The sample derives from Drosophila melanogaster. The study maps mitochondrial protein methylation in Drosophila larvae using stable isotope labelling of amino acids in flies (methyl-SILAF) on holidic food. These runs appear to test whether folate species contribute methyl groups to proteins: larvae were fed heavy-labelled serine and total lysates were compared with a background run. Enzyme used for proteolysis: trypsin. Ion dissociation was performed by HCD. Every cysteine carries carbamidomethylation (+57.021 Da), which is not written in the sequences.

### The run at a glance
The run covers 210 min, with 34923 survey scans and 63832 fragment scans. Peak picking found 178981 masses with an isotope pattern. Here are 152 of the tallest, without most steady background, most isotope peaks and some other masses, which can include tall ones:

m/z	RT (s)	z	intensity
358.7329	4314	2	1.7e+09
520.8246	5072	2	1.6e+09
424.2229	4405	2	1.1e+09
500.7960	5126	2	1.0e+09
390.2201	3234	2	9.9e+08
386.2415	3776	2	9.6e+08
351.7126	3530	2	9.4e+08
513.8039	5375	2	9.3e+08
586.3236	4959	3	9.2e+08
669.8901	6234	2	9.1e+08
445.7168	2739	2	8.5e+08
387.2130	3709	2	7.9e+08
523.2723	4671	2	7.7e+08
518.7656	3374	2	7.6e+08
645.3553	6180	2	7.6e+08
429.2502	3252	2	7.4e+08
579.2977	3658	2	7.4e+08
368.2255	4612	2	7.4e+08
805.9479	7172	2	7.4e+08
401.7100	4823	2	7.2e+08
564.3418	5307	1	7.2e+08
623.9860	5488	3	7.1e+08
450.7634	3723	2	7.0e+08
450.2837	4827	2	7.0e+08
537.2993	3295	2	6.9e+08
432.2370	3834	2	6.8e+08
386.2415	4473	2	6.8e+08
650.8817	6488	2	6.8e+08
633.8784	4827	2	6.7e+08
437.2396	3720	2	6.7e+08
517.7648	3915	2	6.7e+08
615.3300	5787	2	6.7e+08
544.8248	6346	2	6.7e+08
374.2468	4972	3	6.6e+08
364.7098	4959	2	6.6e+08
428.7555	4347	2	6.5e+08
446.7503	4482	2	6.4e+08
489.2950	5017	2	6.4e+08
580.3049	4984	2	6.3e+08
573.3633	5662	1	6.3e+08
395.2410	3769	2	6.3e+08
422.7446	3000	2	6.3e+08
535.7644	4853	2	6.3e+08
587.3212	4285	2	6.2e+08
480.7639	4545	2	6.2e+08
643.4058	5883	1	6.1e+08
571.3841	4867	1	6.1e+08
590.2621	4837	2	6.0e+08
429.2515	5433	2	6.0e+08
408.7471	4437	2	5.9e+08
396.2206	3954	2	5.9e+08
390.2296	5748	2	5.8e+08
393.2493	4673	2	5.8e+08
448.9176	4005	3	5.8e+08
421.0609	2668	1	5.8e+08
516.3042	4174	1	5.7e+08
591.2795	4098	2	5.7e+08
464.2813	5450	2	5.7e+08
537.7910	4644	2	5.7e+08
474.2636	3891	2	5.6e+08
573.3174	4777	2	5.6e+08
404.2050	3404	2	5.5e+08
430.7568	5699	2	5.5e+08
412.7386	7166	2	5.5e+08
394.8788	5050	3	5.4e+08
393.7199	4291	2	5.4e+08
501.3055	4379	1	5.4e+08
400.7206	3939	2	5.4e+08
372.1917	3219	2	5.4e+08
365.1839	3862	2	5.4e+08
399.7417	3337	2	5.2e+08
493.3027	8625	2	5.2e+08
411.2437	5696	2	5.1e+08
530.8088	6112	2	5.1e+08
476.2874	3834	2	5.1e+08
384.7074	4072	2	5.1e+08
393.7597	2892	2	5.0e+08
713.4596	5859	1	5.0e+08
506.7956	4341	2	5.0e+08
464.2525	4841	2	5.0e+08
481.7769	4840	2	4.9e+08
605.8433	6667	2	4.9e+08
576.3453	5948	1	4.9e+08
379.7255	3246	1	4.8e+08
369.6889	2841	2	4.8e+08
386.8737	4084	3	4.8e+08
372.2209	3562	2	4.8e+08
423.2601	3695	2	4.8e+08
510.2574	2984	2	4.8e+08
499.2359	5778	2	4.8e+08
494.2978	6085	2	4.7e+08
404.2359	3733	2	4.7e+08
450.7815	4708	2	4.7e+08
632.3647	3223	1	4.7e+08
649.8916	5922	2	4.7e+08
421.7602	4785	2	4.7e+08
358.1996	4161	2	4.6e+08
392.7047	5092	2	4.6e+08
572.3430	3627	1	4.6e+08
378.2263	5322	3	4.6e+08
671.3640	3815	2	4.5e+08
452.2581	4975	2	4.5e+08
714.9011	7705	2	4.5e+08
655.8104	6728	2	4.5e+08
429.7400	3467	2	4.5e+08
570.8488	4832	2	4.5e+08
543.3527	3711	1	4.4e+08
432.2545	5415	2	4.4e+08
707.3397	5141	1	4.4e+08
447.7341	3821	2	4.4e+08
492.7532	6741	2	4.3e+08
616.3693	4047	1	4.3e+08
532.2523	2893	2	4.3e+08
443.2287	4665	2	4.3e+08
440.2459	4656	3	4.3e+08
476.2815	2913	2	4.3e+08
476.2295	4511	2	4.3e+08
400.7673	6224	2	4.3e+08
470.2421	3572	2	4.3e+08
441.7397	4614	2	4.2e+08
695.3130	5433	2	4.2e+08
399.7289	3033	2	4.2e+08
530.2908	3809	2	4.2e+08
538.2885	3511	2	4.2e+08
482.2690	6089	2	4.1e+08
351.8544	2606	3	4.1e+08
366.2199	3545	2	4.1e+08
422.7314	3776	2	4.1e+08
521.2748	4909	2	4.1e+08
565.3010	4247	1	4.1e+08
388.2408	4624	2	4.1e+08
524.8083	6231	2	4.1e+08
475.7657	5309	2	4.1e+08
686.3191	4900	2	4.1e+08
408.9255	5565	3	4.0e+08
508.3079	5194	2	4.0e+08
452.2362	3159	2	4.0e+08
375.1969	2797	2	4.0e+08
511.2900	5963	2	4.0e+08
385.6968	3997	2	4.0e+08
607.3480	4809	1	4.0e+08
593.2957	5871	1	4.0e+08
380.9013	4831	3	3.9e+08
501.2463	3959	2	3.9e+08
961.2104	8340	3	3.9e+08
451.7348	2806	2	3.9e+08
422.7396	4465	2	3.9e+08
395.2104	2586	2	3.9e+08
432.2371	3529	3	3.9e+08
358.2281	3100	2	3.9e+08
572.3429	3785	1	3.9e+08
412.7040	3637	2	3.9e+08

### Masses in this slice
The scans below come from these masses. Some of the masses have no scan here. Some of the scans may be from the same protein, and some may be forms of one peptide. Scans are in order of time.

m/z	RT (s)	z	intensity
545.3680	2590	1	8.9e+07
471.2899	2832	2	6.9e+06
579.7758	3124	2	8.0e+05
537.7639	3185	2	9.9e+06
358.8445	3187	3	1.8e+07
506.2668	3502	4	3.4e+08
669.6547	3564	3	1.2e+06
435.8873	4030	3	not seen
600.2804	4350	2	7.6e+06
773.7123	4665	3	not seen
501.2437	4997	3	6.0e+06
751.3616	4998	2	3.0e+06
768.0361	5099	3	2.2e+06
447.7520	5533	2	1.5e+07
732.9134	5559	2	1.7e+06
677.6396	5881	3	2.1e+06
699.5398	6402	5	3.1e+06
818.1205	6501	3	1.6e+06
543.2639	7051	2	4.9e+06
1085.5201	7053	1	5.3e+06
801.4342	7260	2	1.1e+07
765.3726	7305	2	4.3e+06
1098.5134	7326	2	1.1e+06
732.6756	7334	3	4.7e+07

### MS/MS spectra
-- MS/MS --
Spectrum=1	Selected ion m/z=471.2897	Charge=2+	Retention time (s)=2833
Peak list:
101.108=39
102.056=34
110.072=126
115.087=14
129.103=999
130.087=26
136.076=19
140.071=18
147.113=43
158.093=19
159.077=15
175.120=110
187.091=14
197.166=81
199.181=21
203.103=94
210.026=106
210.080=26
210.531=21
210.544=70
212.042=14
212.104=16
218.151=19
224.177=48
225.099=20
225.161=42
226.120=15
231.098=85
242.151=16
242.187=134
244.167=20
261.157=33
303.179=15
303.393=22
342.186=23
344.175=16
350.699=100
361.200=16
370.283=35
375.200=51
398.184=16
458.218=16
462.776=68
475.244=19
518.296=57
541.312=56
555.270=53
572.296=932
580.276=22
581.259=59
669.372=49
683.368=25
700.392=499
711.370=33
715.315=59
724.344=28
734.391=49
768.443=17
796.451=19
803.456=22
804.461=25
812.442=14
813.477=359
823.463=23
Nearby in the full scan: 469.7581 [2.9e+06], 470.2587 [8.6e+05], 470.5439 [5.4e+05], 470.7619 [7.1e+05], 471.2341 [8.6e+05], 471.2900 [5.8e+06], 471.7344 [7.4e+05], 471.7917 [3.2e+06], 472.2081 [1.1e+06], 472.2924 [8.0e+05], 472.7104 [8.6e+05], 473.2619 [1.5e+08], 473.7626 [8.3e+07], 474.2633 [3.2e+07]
Peak assignments:
ion	m/z
y1 +R	175.120
y2 +W	361.200
y3 +N	475.244
y4 +P	572.296
y5 +K	700.392
y5^2	350.699
y6 +L	813.477
b2 +KL	242.187
b3 +K	370.283
y1-17	158.093
y2-17	344.175
y3-17	458.218
y4-17	555.270
y5-17	683.368
y5-17^2	342.186
y6-17	796.451
b2-18	224.177
b2-17	225.161
a1	101.108
p-17^2	462.776
int(PN)	212.104
int(PNW)	398.184
Suggested sequence: KLKPNWR
Conf.: 99%
Runners-up: nothing close

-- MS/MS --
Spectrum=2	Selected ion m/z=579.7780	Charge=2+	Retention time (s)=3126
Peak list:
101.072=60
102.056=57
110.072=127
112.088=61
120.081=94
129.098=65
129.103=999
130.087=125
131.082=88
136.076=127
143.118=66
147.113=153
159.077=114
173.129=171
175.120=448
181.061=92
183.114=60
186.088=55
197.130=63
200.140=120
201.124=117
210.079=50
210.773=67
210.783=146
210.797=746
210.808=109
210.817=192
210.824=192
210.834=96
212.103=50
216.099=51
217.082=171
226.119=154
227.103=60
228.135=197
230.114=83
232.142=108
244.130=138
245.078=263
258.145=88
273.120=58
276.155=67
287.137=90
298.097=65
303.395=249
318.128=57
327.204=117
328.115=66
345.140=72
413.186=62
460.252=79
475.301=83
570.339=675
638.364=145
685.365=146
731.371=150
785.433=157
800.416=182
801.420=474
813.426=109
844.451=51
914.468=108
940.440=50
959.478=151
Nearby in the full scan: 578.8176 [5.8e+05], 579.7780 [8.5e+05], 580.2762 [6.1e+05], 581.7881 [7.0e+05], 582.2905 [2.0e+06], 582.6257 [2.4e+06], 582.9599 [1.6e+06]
Peak assignments:
ion	m/z
y1 +R	175.120
y2 +G	232.142
y5 +PQL	570.339
y6 +D	685.365
y7 +Q	813.426
y8 +T	914.468
b2 +DE	245.078
b3-18	328.115
a2	217.082
a3	318.128
int(TQD)	345.140
imm(Q)	101.072
imm(E)	102.056
imm(R-17)	112.088
Suggested sequence: DETQDPQLGR
Conf.: 99%
Runners-up: nothing close

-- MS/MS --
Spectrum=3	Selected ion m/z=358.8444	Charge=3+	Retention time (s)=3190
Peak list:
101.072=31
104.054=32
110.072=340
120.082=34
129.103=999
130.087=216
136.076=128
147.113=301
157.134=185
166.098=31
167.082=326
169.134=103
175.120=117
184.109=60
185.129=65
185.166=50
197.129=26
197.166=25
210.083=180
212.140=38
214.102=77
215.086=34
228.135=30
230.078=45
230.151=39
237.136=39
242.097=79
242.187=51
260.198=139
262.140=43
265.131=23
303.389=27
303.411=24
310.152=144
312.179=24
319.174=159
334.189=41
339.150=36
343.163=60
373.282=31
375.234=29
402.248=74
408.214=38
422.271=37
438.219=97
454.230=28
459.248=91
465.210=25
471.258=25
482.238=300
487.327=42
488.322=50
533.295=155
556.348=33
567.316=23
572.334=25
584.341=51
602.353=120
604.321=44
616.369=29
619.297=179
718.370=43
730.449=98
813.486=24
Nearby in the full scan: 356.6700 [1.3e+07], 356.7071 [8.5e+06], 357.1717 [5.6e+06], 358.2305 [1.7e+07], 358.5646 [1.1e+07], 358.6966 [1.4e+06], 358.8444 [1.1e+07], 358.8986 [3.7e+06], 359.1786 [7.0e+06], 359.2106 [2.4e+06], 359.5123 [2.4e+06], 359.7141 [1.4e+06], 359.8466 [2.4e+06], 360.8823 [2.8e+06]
Peak assignments:
ion	m/z
y1 +R	175.120
y3 +GS	319.174
y4 +Y	482.238
y5 +H	619.297
y5^2	310.152
y6 +V	718.370
y7^2 +P	408.214
y4-17	465.210
b2-18	242.097
b3-18	339.150
b4-18	438.219
a1	101.072
int(PVH)	334.189
imm(M)	104.054
imm(H)	110.072
imm(Y)	136.076
Suggested sequence: QMPVHYGSR
Conf.: 99%
Runners-up: nothing close
Probably co-isolated: TKLKDNLIK/3 at m/z 358.23, with y1 147.113, b2 230.151, y2 260.198, y3 373.282, y4 487.327, y5 602.353, y6 730.449, b7 813.486

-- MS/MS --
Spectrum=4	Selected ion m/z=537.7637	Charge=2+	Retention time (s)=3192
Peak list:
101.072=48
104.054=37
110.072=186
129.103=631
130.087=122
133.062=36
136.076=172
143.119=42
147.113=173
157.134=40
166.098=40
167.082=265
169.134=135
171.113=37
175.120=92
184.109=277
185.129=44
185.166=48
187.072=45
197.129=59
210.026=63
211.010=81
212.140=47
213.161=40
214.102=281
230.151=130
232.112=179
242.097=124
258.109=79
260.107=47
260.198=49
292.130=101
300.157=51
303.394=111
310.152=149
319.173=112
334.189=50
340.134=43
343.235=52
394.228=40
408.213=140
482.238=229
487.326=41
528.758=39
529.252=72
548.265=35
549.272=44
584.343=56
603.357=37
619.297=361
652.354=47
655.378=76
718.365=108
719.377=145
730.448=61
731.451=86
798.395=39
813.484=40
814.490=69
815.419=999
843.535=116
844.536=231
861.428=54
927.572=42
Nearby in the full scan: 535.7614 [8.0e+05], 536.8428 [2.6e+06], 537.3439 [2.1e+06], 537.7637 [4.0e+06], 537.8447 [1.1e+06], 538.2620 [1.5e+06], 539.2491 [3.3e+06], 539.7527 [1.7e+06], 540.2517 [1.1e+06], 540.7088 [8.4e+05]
Same neutral mass as scan 3, in a different charge state and at about the same time. Recurring here: scan 3's y1, y3, y4, y5, y5^2, y6 and y7^2.
Peak assignments:
ion	m/z
y1 +R	175.120
y3 +GS	319.173
y4 +Y	482.238
y5 +H	619.297
y5^2	310.152
y6 +V	718.365
y7 +P	815.419
y7^2	408.213
b2 +QM	260.107
y7-17	798.395
b2-18	242.097
b3-17	340.134
a1	101.072
a2	232.112
p-18^2	528.758
p-17^2	529.252
int(PV-28)	169.134
int(PV)	197.129
int(PVH)	334.189
imm(M)	104.054
imm(H)	110.072
imm(Y)	136.076
Suggested sequence: QMPVHYGSR
Conf.: 99%
Runners-up: nothing close
Probably co-isolated: TKLKDNLIK/2 at m/z 536.84, with y1 147.113, b2 230.151, y2 260.198, b3 343.235, y4 487.326, y6 730.448, b7 813.484, y7 843.535

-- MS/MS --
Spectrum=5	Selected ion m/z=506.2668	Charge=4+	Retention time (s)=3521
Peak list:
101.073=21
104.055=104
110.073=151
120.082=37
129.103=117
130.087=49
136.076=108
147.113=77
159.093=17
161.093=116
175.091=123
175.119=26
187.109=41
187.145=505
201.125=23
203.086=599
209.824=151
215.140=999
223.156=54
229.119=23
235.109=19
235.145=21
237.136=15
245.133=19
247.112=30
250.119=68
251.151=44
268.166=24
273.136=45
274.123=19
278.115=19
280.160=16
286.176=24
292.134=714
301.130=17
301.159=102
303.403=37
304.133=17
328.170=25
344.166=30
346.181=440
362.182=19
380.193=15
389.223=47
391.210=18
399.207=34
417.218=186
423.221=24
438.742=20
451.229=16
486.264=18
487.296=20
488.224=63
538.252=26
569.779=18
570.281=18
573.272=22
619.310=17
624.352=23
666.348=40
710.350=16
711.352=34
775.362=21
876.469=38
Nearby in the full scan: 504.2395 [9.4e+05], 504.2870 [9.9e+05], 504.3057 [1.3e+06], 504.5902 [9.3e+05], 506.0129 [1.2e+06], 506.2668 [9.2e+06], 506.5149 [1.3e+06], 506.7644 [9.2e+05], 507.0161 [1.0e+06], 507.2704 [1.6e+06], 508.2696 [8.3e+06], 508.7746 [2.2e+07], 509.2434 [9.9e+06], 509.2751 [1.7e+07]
Peak assignments:
ion	m/z
y1 +K	147.113
y3 +FE	423.221
y4 +D	538.252
y5 +K	666.348
y7 +PL	876.469
y7^2	438.742
b2 +HI	251.151
b3 +E	380.193
b4 +A	451.229
b8^3	328.170
b9^2 +Y	573.272
y1-18	129.103
y1-17	130.087
b3-18	362.182
b5-18	570.281
a2	223.156
imm(H)	110.073
imm(F)	120.082
imm(Y)	136.076
Suggested sequence: HIEAHKEHYPLKDFEK with an M+1 precursor
Conf.: 90%
Runners-up: nothing close

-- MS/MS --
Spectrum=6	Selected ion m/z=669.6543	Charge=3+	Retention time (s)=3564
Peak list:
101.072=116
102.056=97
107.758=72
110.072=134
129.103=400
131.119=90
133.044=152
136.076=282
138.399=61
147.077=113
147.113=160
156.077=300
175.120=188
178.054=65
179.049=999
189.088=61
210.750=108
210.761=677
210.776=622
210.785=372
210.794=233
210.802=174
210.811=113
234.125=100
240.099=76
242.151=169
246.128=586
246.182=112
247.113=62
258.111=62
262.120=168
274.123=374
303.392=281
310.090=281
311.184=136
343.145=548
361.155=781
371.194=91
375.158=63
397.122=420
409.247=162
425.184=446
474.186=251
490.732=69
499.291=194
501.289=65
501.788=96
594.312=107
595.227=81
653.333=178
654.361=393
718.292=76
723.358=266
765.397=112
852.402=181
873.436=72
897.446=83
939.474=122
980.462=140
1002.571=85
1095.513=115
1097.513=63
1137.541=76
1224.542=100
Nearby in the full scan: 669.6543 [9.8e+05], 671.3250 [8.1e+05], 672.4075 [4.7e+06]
Peak assignments:
ion	m/z
y1 +H	156.077
y6	654.361
y8 +DQ	897.446
b3 +GPR	311.184
b5 +PW	594.312
b6 +E	723.358
b7 +E	852.402
b8 +Q	980.462
b8^2	490.732
b10 +ED	1224.542
y7-17	765.397
imm(Q)	101.072
imm(E)	102.056
imm(H)	110.072
Suggested sequence: GPRPWEEQEDQPTTAKH with an M+1 precursor
Conf.: 99%
Runners-up: nothing close

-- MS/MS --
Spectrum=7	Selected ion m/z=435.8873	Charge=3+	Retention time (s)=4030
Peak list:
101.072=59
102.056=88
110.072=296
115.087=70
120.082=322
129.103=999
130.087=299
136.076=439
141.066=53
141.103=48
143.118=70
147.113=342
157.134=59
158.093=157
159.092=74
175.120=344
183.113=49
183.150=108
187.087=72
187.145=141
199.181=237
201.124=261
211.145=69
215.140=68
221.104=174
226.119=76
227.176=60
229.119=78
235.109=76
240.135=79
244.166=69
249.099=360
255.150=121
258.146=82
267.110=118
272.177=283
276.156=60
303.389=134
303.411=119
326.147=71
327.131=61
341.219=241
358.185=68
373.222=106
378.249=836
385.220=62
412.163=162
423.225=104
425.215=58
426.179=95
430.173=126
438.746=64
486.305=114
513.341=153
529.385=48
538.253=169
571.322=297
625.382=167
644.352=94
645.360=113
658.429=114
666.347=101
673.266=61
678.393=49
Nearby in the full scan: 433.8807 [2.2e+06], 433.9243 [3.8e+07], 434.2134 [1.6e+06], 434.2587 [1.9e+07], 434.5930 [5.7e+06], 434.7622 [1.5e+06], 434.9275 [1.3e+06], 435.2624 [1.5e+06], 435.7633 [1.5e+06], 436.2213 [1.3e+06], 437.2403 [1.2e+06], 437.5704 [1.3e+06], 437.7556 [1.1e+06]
Peak assignments:
ion	m/z
y1 +K	147.113
y2 +E	276.156
y3 +F	423.225
y4 +D	538.253
y5 +K	666.347
y7^2 +PL	438.746
b2 +EH	267.110
b3 +Y	430.173
y1-18	129.103
y1-17	130.087
y2-18	258.146
b2-18	249.099
b3-18	412.163
a1	102.056
imm(H)	110.072
imm(F)	120.082
imm(Y)	136.076
Suggested sequence: EHYPLKDFEK
Conf.: 98%
Runners-up: nothing close

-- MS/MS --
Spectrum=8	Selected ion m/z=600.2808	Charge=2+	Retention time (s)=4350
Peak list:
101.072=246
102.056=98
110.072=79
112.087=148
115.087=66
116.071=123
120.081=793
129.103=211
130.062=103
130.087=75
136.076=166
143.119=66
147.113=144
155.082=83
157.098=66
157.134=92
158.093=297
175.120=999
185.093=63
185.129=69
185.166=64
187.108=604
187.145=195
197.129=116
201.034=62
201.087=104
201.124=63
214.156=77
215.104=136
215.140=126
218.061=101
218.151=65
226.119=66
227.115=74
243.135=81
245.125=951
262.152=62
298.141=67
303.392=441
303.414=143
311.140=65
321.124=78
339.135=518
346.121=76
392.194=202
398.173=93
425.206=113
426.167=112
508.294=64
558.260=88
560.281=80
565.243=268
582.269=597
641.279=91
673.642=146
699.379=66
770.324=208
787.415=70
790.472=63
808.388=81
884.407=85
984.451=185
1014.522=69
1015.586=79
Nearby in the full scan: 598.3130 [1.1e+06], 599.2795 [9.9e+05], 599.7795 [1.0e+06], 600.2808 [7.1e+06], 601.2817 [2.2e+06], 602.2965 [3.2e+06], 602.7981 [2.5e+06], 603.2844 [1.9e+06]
Peak assignments:
ion	m/z
y1 +K	147.113
y3 +YD	425.206
y5 +SE	641.279
y6 +E	770.324
y8 +TL	984.451
b2 +DV	215.104
y1-18	129.103
y1-17	130.087
b3-18	298.141
a2	187.108
imm(E)	102.056
imm(Y)	136.076
Suggested sequence: DVTLESEYDK with an M+1 precursor
Conf.: 85%
Runners-up: nothing close

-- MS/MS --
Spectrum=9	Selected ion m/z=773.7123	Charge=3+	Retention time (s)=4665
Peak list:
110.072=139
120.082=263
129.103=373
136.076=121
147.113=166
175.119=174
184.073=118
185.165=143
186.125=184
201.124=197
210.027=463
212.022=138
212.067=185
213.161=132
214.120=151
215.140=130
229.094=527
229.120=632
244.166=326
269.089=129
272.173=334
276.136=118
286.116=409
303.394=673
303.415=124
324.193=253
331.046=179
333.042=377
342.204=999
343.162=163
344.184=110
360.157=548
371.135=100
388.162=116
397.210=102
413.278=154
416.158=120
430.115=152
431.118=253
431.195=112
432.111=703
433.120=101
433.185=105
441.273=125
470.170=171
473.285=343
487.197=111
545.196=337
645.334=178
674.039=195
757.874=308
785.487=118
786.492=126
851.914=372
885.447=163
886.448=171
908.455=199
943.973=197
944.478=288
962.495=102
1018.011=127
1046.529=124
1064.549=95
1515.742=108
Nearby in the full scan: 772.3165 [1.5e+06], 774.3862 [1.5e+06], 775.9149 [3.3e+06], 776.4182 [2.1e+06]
Peak assignments:
ion	m/z
y1 +R	175.119
y5	473.285
y7 +GD	645.334
y10 +QYK	1064.549
y14^2	757.874
y16^2 +ST	851.914
y17^2 +I	908.455
y18^2 +A	943.973
b2 +NN	229.094
b3 +G	286.116
b4 +F	433.185
b2-17	212.067
b3-17	269.089
b4-17	416.158
b5-17	487.197
int(GFA)	276.136
int(GDGI)	343.162
imm(H)	110.072
imm(F)	120.082
imm(Y)	136.076
y18^2 M+1	944.478
Suggested sequence: NNGFAISTPSHEQYKGDGIAGR
Conf.: 90%
Runners-up: nothing close

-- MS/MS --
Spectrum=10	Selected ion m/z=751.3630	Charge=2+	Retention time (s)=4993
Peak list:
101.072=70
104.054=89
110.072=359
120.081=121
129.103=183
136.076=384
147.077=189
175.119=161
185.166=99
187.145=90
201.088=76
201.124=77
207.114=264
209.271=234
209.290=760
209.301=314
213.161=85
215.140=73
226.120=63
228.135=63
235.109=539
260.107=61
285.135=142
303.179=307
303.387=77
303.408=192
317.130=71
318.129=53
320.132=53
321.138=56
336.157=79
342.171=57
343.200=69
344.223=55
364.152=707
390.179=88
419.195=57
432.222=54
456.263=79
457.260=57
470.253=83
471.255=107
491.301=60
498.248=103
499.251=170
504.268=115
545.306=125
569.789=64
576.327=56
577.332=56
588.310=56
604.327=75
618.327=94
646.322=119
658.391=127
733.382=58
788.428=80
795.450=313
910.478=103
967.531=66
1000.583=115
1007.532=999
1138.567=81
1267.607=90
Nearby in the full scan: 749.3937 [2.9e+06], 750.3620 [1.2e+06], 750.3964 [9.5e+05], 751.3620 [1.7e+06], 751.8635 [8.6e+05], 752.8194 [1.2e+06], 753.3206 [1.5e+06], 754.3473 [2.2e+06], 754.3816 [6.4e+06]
Peak assignments:
ion	m/z
y1 +R	175.119
y2 +Q	303.179
y3 +E	432.222
y4 +I	545.306
y5 +L	658.391
y6 +H	795.450
y7 +D	910.478
y8 +P	1007.532
y8^2	504.268
y9 +M	1138.567
y9^2	569.789
y10 +E	1267.607
b2 +YA	235.109
b3 +E	364.152
a2	207.114
a3	336.157
int(AE)	201.088
imm(Q)	101.072
imm(M)	104.054
imm(H)	110.072
imm(Y)	136.076
Suggested sequence: YAEMPDHLIEQR
Conf.: 99%
Runners-up: nothing close

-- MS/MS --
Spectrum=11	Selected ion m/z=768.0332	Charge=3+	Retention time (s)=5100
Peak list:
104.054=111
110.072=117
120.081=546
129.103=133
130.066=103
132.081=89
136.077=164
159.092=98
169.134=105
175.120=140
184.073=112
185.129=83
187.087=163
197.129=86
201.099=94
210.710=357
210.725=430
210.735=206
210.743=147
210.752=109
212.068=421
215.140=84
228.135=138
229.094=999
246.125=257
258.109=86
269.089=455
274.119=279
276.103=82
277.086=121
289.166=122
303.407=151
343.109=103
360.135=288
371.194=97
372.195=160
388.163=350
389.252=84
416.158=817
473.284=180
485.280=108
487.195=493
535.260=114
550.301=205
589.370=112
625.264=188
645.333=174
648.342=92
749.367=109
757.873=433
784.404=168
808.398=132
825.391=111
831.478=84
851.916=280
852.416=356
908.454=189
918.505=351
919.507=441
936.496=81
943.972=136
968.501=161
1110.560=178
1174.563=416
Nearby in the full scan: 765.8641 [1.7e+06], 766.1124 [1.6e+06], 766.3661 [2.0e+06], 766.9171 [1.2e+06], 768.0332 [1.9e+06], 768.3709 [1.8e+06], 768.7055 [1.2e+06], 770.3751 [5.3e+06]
Peak assignments:
ion	m/z
y1 +R	175.120
y5	473.284
y7 +GD	645.333
y9 +YK	936.496
y14^2	757.873
y15^2 +T	808.398
y16^2 +S	851.916
y17^2 +I	908.454
y18^2 +A	943.972
b2 +N[Ammonia-loss]N	212.068
b3 +G	269.089
b4 +F	416.158
b5 +A	487.195
y14-17^2	749.367
a2	184.073
a4	388.163
imm(H)	110.072
imm(F)	120.081
imm(Y)	136.077
y16^2 M+1	852.416
Suggested sequence: N[Ammonia-loss]NGFAISTPSHEQYKGDGIAGR
Conf.: 30%
Runners-up: NN[Ammonia-loss]GFAISTPSHEQYKGDGIAGR, probability 30%
The fragments leave the site open.

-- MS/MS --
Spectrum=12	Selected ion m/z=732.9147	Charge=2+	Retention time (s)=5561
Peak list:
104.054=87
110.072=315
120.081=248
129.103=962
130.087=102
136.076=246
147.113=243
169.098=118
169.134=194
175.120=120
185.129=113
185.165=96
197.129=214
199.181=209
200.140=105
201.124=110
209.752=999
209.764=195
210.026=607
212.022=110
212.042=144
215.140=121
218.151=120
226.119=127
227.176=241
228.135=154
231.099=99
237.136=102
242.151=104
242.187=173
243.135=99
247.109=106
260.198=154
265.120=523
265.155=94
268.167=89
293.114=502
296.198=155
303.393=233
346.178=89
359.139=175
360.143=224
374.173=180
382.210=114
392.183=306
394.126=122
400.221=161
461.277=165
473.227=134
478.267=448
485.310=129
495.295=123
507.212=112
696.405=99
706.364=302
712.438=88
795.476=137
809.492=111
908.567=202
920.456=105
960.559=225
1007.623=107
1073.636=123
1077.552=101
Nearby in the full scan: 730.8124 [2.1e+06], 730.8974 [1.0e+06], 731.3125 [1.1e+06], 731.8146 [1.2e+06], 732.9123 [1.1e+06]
Peak assignments:
ion	m/z
y2 +VF	265.155
y4 +PV	461.277
y8	960.559
y9 +L	1073.636
b2 +EY	293.114
b3 +V	392.183
b3-18	374.173
a2	265.120
int(PVV)	296.198
imm(F)	120.081
imm(Y)	136.076
Suggested sequence: EYVLKENKPVVF
Conf.: 55%
Runners-up: nothing close

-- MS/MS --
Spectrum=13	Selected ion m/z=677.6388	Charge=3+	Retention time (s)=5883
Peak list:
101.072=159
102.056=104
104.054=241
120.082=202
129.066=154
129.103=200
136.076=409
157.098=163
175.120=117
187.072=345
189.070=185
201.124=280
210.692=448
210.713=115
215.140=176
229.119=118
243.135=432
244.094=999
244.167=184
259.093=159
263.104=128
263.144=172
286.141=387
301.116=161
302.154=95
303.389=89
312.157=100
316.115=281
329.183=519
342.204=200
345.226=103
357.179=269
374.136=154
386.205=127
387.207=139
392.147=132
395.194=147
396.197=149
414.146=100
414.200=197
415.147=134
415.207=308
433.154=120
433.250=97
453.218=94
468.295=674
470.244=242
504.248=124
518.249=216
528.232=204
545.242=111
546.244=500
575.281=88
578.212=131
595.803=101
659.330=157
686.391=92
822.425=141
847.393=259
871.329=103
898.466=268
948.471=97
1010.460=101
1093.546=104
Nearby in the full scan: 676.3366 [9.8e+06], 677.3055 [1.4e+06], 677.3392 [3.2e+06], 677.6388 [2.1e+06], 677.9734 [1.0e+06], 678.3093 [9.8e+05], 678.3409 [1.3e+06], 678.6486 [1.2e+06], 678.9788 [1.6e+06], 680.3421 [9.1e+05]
Peak assignments:
ion	m/z
y1 +R	175.120
y3 +LG	345.226
y5 +DD	575.281
y8 +GNT	847.393
y9 +Y	1010.460
b2 +ID	229.119
b3 +Q	357.179
b4 +F	504.248
a2	201.124
a3	329.183
imm(Q)	101.072
imm(F)	120.082
imm(Y)	136.076
Suggested sequence: IDQFIDQCYGNTDDLGR with an M+1 precursor
Conf.: 95%
Runners-up: nothing close

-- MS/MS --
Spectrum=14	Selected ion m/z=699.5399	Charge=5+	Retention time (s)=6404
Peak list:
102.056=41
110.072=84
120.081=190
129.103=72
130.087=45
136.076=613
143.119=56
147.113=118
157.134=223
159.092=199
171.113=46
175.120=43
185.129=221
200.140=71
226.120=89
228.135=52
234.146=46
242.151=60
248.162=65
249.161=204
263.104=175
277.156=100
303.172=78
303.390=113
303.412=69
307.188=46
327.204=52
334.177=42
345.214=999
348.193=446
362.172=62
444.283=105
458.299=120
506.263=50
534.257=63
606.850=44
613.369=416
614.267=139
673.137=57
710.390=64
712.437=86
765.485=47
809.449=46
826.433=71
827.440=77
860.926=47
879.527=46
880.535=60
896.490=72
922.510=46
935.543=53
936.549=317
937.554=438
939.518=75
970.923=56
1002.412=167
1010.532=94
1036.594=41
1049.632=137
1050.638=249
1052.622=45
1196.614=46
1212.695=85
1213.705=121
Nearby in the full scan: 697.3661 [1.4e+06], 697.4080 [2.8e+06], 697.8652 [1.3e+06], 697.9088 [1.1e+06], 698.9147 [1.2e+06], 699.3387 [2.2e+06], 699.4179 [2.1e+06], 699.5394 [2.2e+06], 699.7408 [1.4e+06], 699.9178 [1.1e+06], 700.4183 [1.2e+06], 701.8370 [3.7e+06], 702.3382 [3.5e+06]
Peak assignments:
ion	m/z
y1 +K	147.113
y2 +S	234.146
y4 +PI	444.283
y6 +EH	710.390
y7 +V	809.449
y8 +S	896.490
y9 +N	1010.532
y10 +W	1196.614
b18^2	970.923
y1-17	130.087
a2	129.103
imm(E)	102.056
imm(H)	110.072
imm(Y)	136.076
imm(W)	159.092
Suggested sequence: VGHHSTSDDSTAYRPAEEIEIWNSVEHPISK with an M+2 precursor
Conf.: 90%
Runners-up: nothing close

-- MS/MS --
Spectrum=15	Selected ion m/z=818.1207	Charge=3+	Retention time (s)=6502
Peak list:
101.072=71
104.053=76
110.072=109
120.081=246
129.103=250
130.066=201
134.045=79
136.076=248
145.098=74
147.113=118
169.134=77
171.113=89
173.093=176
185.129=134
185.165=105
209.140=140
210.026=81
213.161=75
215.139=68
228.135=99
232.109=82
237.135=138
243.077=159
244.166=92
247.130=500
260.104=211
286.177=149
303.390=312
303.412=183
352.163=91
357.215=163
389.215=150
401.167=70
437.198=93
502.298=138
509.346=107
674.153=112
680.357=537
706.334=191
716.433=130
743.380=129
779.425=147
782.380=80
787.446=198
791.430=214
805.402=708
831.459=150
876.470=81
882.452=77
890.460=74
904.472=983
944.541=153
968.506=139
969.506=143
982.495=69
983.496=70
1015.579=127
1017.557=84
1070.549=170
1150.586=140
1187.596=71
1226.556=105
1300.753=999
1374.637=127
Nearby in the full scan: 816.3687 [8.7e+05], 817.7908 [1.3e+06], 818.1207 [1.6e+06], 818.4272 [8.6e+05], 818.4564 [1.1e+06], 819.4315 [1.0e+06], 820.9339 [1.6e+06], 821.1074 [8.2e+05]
Peak assignments: none made
Suggested sequence: unidentified

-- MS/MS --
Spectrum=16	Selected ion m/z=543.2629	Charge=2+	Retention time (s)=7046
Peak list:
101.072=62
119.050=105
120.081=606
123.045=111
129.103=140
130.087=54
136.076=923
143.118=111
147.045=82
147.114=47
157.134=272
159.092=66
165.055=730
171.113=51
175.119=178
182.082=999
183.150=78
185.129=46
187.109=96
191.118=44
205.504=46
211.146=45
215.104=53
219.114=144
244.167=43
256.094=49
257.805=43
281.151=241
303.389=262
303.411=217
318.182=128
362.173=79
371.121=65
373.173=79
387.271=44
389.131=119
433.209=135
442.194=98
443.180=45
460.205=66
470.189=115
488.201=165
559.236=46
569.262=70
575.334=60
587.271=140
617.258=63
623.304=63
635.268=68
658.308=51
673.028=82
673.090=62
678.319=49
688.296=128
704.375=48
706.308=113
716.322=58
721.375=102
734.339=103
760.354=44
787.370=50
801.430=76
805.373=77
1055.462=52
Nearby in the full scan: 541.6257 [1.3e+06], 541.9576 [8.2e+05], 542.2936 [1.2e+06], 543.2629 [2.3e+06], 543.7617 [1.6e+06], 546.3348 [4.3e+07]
Peak assignments:
ion	m/z
y1 +Y	182.082
y2 +V	281.151
b2 +VD	215.104
b4 +GT	373.173
b5 +D	488.201
b6 +V	587.271
b7 +F	734.339
b8 +A	805.373
b5-18	470.189
b6-18	569.262
b7-18	716.322
b8-18	787.370
a2	187.109
a5	460.205
int(AV-28)	143.118
int(AV)	171.113
int(FA-28)	191.118
int(FA)	219.114
int(VFA)	318.182
int(DVF)	362.173
int(DGTD)	389.131
int(DVFA)	433.209
imm(F)	120.081
imm(Y)	136.076
Suggested sequence: VDGTDVFAVY
Conf.: 99%
Runners-up: nothing close

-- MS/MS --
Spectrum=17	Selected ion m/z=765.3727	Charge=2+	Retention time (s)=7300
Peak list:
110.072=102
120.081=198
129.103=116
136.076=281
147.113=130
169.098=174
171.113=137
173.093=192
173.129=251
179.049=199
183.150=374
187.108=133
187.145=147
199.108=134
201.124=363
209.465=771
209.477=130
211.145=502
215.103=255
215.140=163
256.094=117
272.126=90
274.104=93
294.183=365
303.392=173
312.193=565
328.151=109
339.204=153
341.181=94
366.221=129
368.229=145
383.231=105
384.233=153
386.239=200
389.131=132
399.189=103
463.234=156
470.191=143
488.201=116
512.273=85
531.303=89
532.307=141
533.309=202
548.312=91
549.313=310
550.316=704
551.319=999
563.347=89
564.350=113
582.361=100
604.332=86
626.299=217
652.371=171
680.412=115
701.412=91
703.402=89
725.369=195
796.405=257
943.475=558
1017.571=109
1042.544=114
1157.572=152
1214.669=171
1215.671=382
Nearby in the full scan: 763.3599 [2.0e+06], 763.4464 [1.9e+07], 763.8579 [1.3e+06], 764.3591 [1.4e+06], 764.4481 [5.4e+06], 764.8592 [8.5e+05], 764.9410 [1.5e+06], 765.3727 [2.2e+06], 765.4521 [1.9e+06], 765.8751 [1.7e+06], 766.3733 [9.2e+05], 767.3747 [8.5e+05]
Against scan 16, the neutral mass is about 444.22 Da heavier. Recurring here: that scan's b2 and b5. Shifted by that mass: scan 16's y1 to 626.299 (y5 here), y2 to 725.369 (y6 here).
Peak assignments:
ion	m/z
y1 +K	147.113
y4 +NAM	463.234
y5 +Y	626.299
y6 +V	725.369
y7 +A	796.405
y8 +F	943.475
y9 +V	1042.544
y10 +D	1157.572
b2 +VD	215.103
b3 +G	272.126
b5 +TD	488.201
y1-18	129.103
b5-18	470.191
a2	187.108
int(DGT-18)	256.094
int(DGT)	274.104
int(DGTD)	389.131
imm(F)	120.081
imm(Y)	136.076
Suggested sequence: VDGTDVFAVYNAMK
Conf.: 99%
Runners-up: nothing close

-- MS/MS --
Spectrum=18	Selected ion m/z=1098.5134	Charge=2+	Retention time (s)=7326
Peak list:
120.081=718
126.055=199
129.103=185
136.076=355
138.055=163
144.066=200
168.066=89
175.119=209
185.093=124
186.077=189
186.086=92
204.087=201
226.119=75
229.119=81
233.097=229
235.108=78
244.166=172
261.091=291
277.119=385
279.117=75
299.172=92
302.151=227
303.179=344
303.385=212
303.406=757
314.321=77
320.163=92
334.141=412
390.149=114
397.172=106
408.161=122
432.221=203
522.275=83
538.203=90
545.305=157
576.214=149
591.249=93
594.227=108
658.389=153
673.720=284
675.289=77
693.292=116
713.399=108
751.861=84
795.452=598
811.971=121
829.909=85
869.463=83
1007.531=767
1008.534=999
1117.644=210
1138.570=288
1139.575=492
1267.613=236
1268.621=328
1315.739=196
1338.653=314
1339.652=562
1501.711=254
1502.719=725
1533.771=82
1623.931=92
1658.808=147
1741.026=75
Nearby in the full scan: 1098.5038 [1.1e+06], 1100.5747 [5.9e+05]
Peak assignments:
ion	m/z
y1 +R	175.119
y2 +Q	303.179
y3 +E	432.221
y4 +I	545.305
y5 +L	658.389
y6 +H	795.452
y8 +PD	1007.531
y9 +M	1138.570
y10 +E	1267.613
y11 +A	1338.653
y12 +Y	1501.711
b2 +EM	261.091
b3 +F	408.161
b5 +EG	594.227
b6 +V	693.292
b3-18	390.149
b5-18	576.214
b6-18	675.289
a2	233.097
int(GVY)	320.163
int(FEG)	334.141
imm(F)	120.081
imm(Y)	136.076
y8 M+1	1008.534
y9 M+1	1139.575
y10 M+1	1268.621
y11 M+1	1339.652
y12 M+1	1502.719
Suggested sequence: EMFEGVYAEMPDHLIEQR with an M+2 precursor
Conf.: 99%
Runners-up: nothing close

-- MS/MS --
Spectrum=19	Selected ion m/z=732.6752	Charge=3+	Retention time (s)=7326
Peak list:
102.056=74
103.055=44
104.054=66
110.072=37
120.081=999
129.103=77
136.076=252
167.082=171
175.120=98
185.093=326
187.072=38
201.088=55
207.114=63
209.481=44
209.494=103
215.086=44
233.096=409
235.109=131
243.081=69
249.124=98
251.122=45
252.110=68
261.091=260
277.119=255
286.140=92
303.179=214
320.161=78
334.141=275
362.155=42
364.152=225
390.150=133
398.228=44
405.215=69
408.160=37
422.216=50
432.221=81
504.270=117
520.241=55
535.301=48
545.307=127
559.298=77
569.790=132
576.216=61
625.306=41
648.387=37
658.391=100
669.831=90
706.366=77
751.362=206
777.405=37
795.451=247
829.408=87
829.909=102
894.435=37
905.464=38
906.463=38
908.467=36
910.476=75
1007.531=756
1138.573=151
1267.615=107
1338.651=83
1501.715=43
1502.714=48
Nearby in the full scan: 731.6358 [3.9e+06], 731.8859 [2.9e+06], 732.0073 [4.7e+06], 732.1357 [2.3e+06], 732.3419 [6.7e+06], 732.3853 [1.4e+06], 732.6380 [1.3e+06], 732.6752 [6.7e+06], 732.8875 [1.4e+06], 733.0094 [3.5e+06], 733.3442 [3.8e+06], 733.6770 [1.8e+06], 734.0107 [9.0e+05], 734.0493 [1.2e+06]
Peak assignments:
ion	m/z
y1 +R	175.120
y2 +Q	303.179
y3 +E	432.221
y4 +I	545.307
y5 +L	658.391
y6 +H	795.451
y6^2	398.228
y7 +D	910.476
y8 +P	1007.531
y8^2	504.270
y9 +M	1138.573
y9^2	569.790
y10 +E	1267.615
y11 +A	1338.651
y11^2	669.831
y12 +Y	1501.715
y12^2	751.362
y14^2 +GV	829.408
b2 +EM	261.091
b3 +F	408.160
y10-18^2	625.306
b2-18	243.081
b3-18	390.150
b5-18	576.216
a1	102.056
a2	233.096
int(EG)	187.072
int(AE)	201.088
int(YA-28)	207.114
int(YA)	235.109
int(FE-28)	249.124
int(FE)	277.119
int(EGV)	286.140
int(GVY)	320.161
int(FEG)	334.141
int(YAE)	364.152
imm(M)	104.054
imm(H)	110.072
imm(F)	120.081
imm(Y)	136.076
y14^2 M+1	829.909
y12 M+1	1502.714
Suggested sequence: EMFEGVYAEMPDHLIEQR with an M+2 precursor
Conf.: 99%
Runners-up: nothing close

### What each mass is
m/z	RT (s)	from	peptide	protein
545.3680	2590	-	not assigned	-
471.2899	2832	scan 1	KLKPNWR	Bckdha
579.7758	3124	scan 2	DETQDPQLGR	Bckdha
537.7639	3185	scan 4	QMPVHYGSR	Bckdha
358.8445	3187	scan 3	QMPVHYGSR	Bckdha
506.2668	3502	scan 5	HIEAHKEHYPLKDFEK with an M+1 precursor	Bckdha
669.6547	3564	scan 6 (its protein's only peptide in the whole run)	GPRPWEEQEDQPTTAKH with an M+1 precursor	Cytochrome c oxidase assembly protein COX16 homolog, mitochondrial (Q29QH7) (rests on one peptide)
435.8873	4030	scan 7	EHYPLKDFEK	Bckdha
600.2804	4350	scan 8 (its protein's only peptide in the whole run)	DVTLESEYDK with an M+1 precursor	Cytochrome c oxidase assembly protein COX16 homolog, mitochondrial (Q29QH7) (rests on one peptide)
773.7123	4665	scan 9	NNGFAISTPSHEQYKGDGIAGR	Bckdha
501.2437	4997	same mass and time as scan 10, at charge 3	YAEMPDHLIEQR	Bckdha
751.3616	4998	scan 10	YAEMPDHLIEQR	Bckdha
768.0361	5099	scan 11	N[Ammonia-loss]NGFAISTPSHEQYKGDGIAGR (only a guess)	Bckdha, if the peptide is right
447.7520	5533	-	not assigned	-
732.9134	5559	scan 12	EYVLKENKPVVF (uncertain)	Bckdha, if the peptide is right
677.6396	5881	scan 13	IDQFIDQCYGNTDDLGR with an M+1 precursor	Bckdha
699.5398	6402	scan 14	VGHHSTSDDSTAYRPAEEIEIWNSVEHPISK with an M+2 precursor	Bckdha
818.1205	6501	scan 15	not assigned	-
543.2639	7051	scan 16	VDGTDVFAVY	Bckdha
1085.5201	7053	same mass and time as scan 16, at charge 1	VDGTDVFAVY	Bckdha
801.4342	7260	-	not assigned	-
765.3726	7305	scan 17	VDGTDVFAVYNAMK	Bckdha
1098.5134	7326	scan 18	EMFEGVYAEMPDHLIEQR with an M+2 precursor	Bckdha
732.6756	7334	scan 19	EMFEGVYAEMPDHLIEQR with an M+2 precursor	Bckdha

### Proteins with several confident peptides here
- Scans 1, 2, 3, 4, 5, 7, 9, 10, 13, 14, 16, 17, 18 and 19: 12 peptides of 2-oxoisovalerate dehydrogenase subunit alpha (Bckdha, Q9VHB8). These scans cover residues 82-91, 163-179, 182-190, 259-280, 292-305, 327-357, 394-418 and 424-439 of its 439 residues. Scans 11 and 12 may belong here too.
- Scans 6 and 8: 2 peptides of Cytochrome c oxidase assembly protein COX16 homolog, mitochondrial (Q29QH7). These scans cover residues 68-77 and 91-107 of its 107 residues.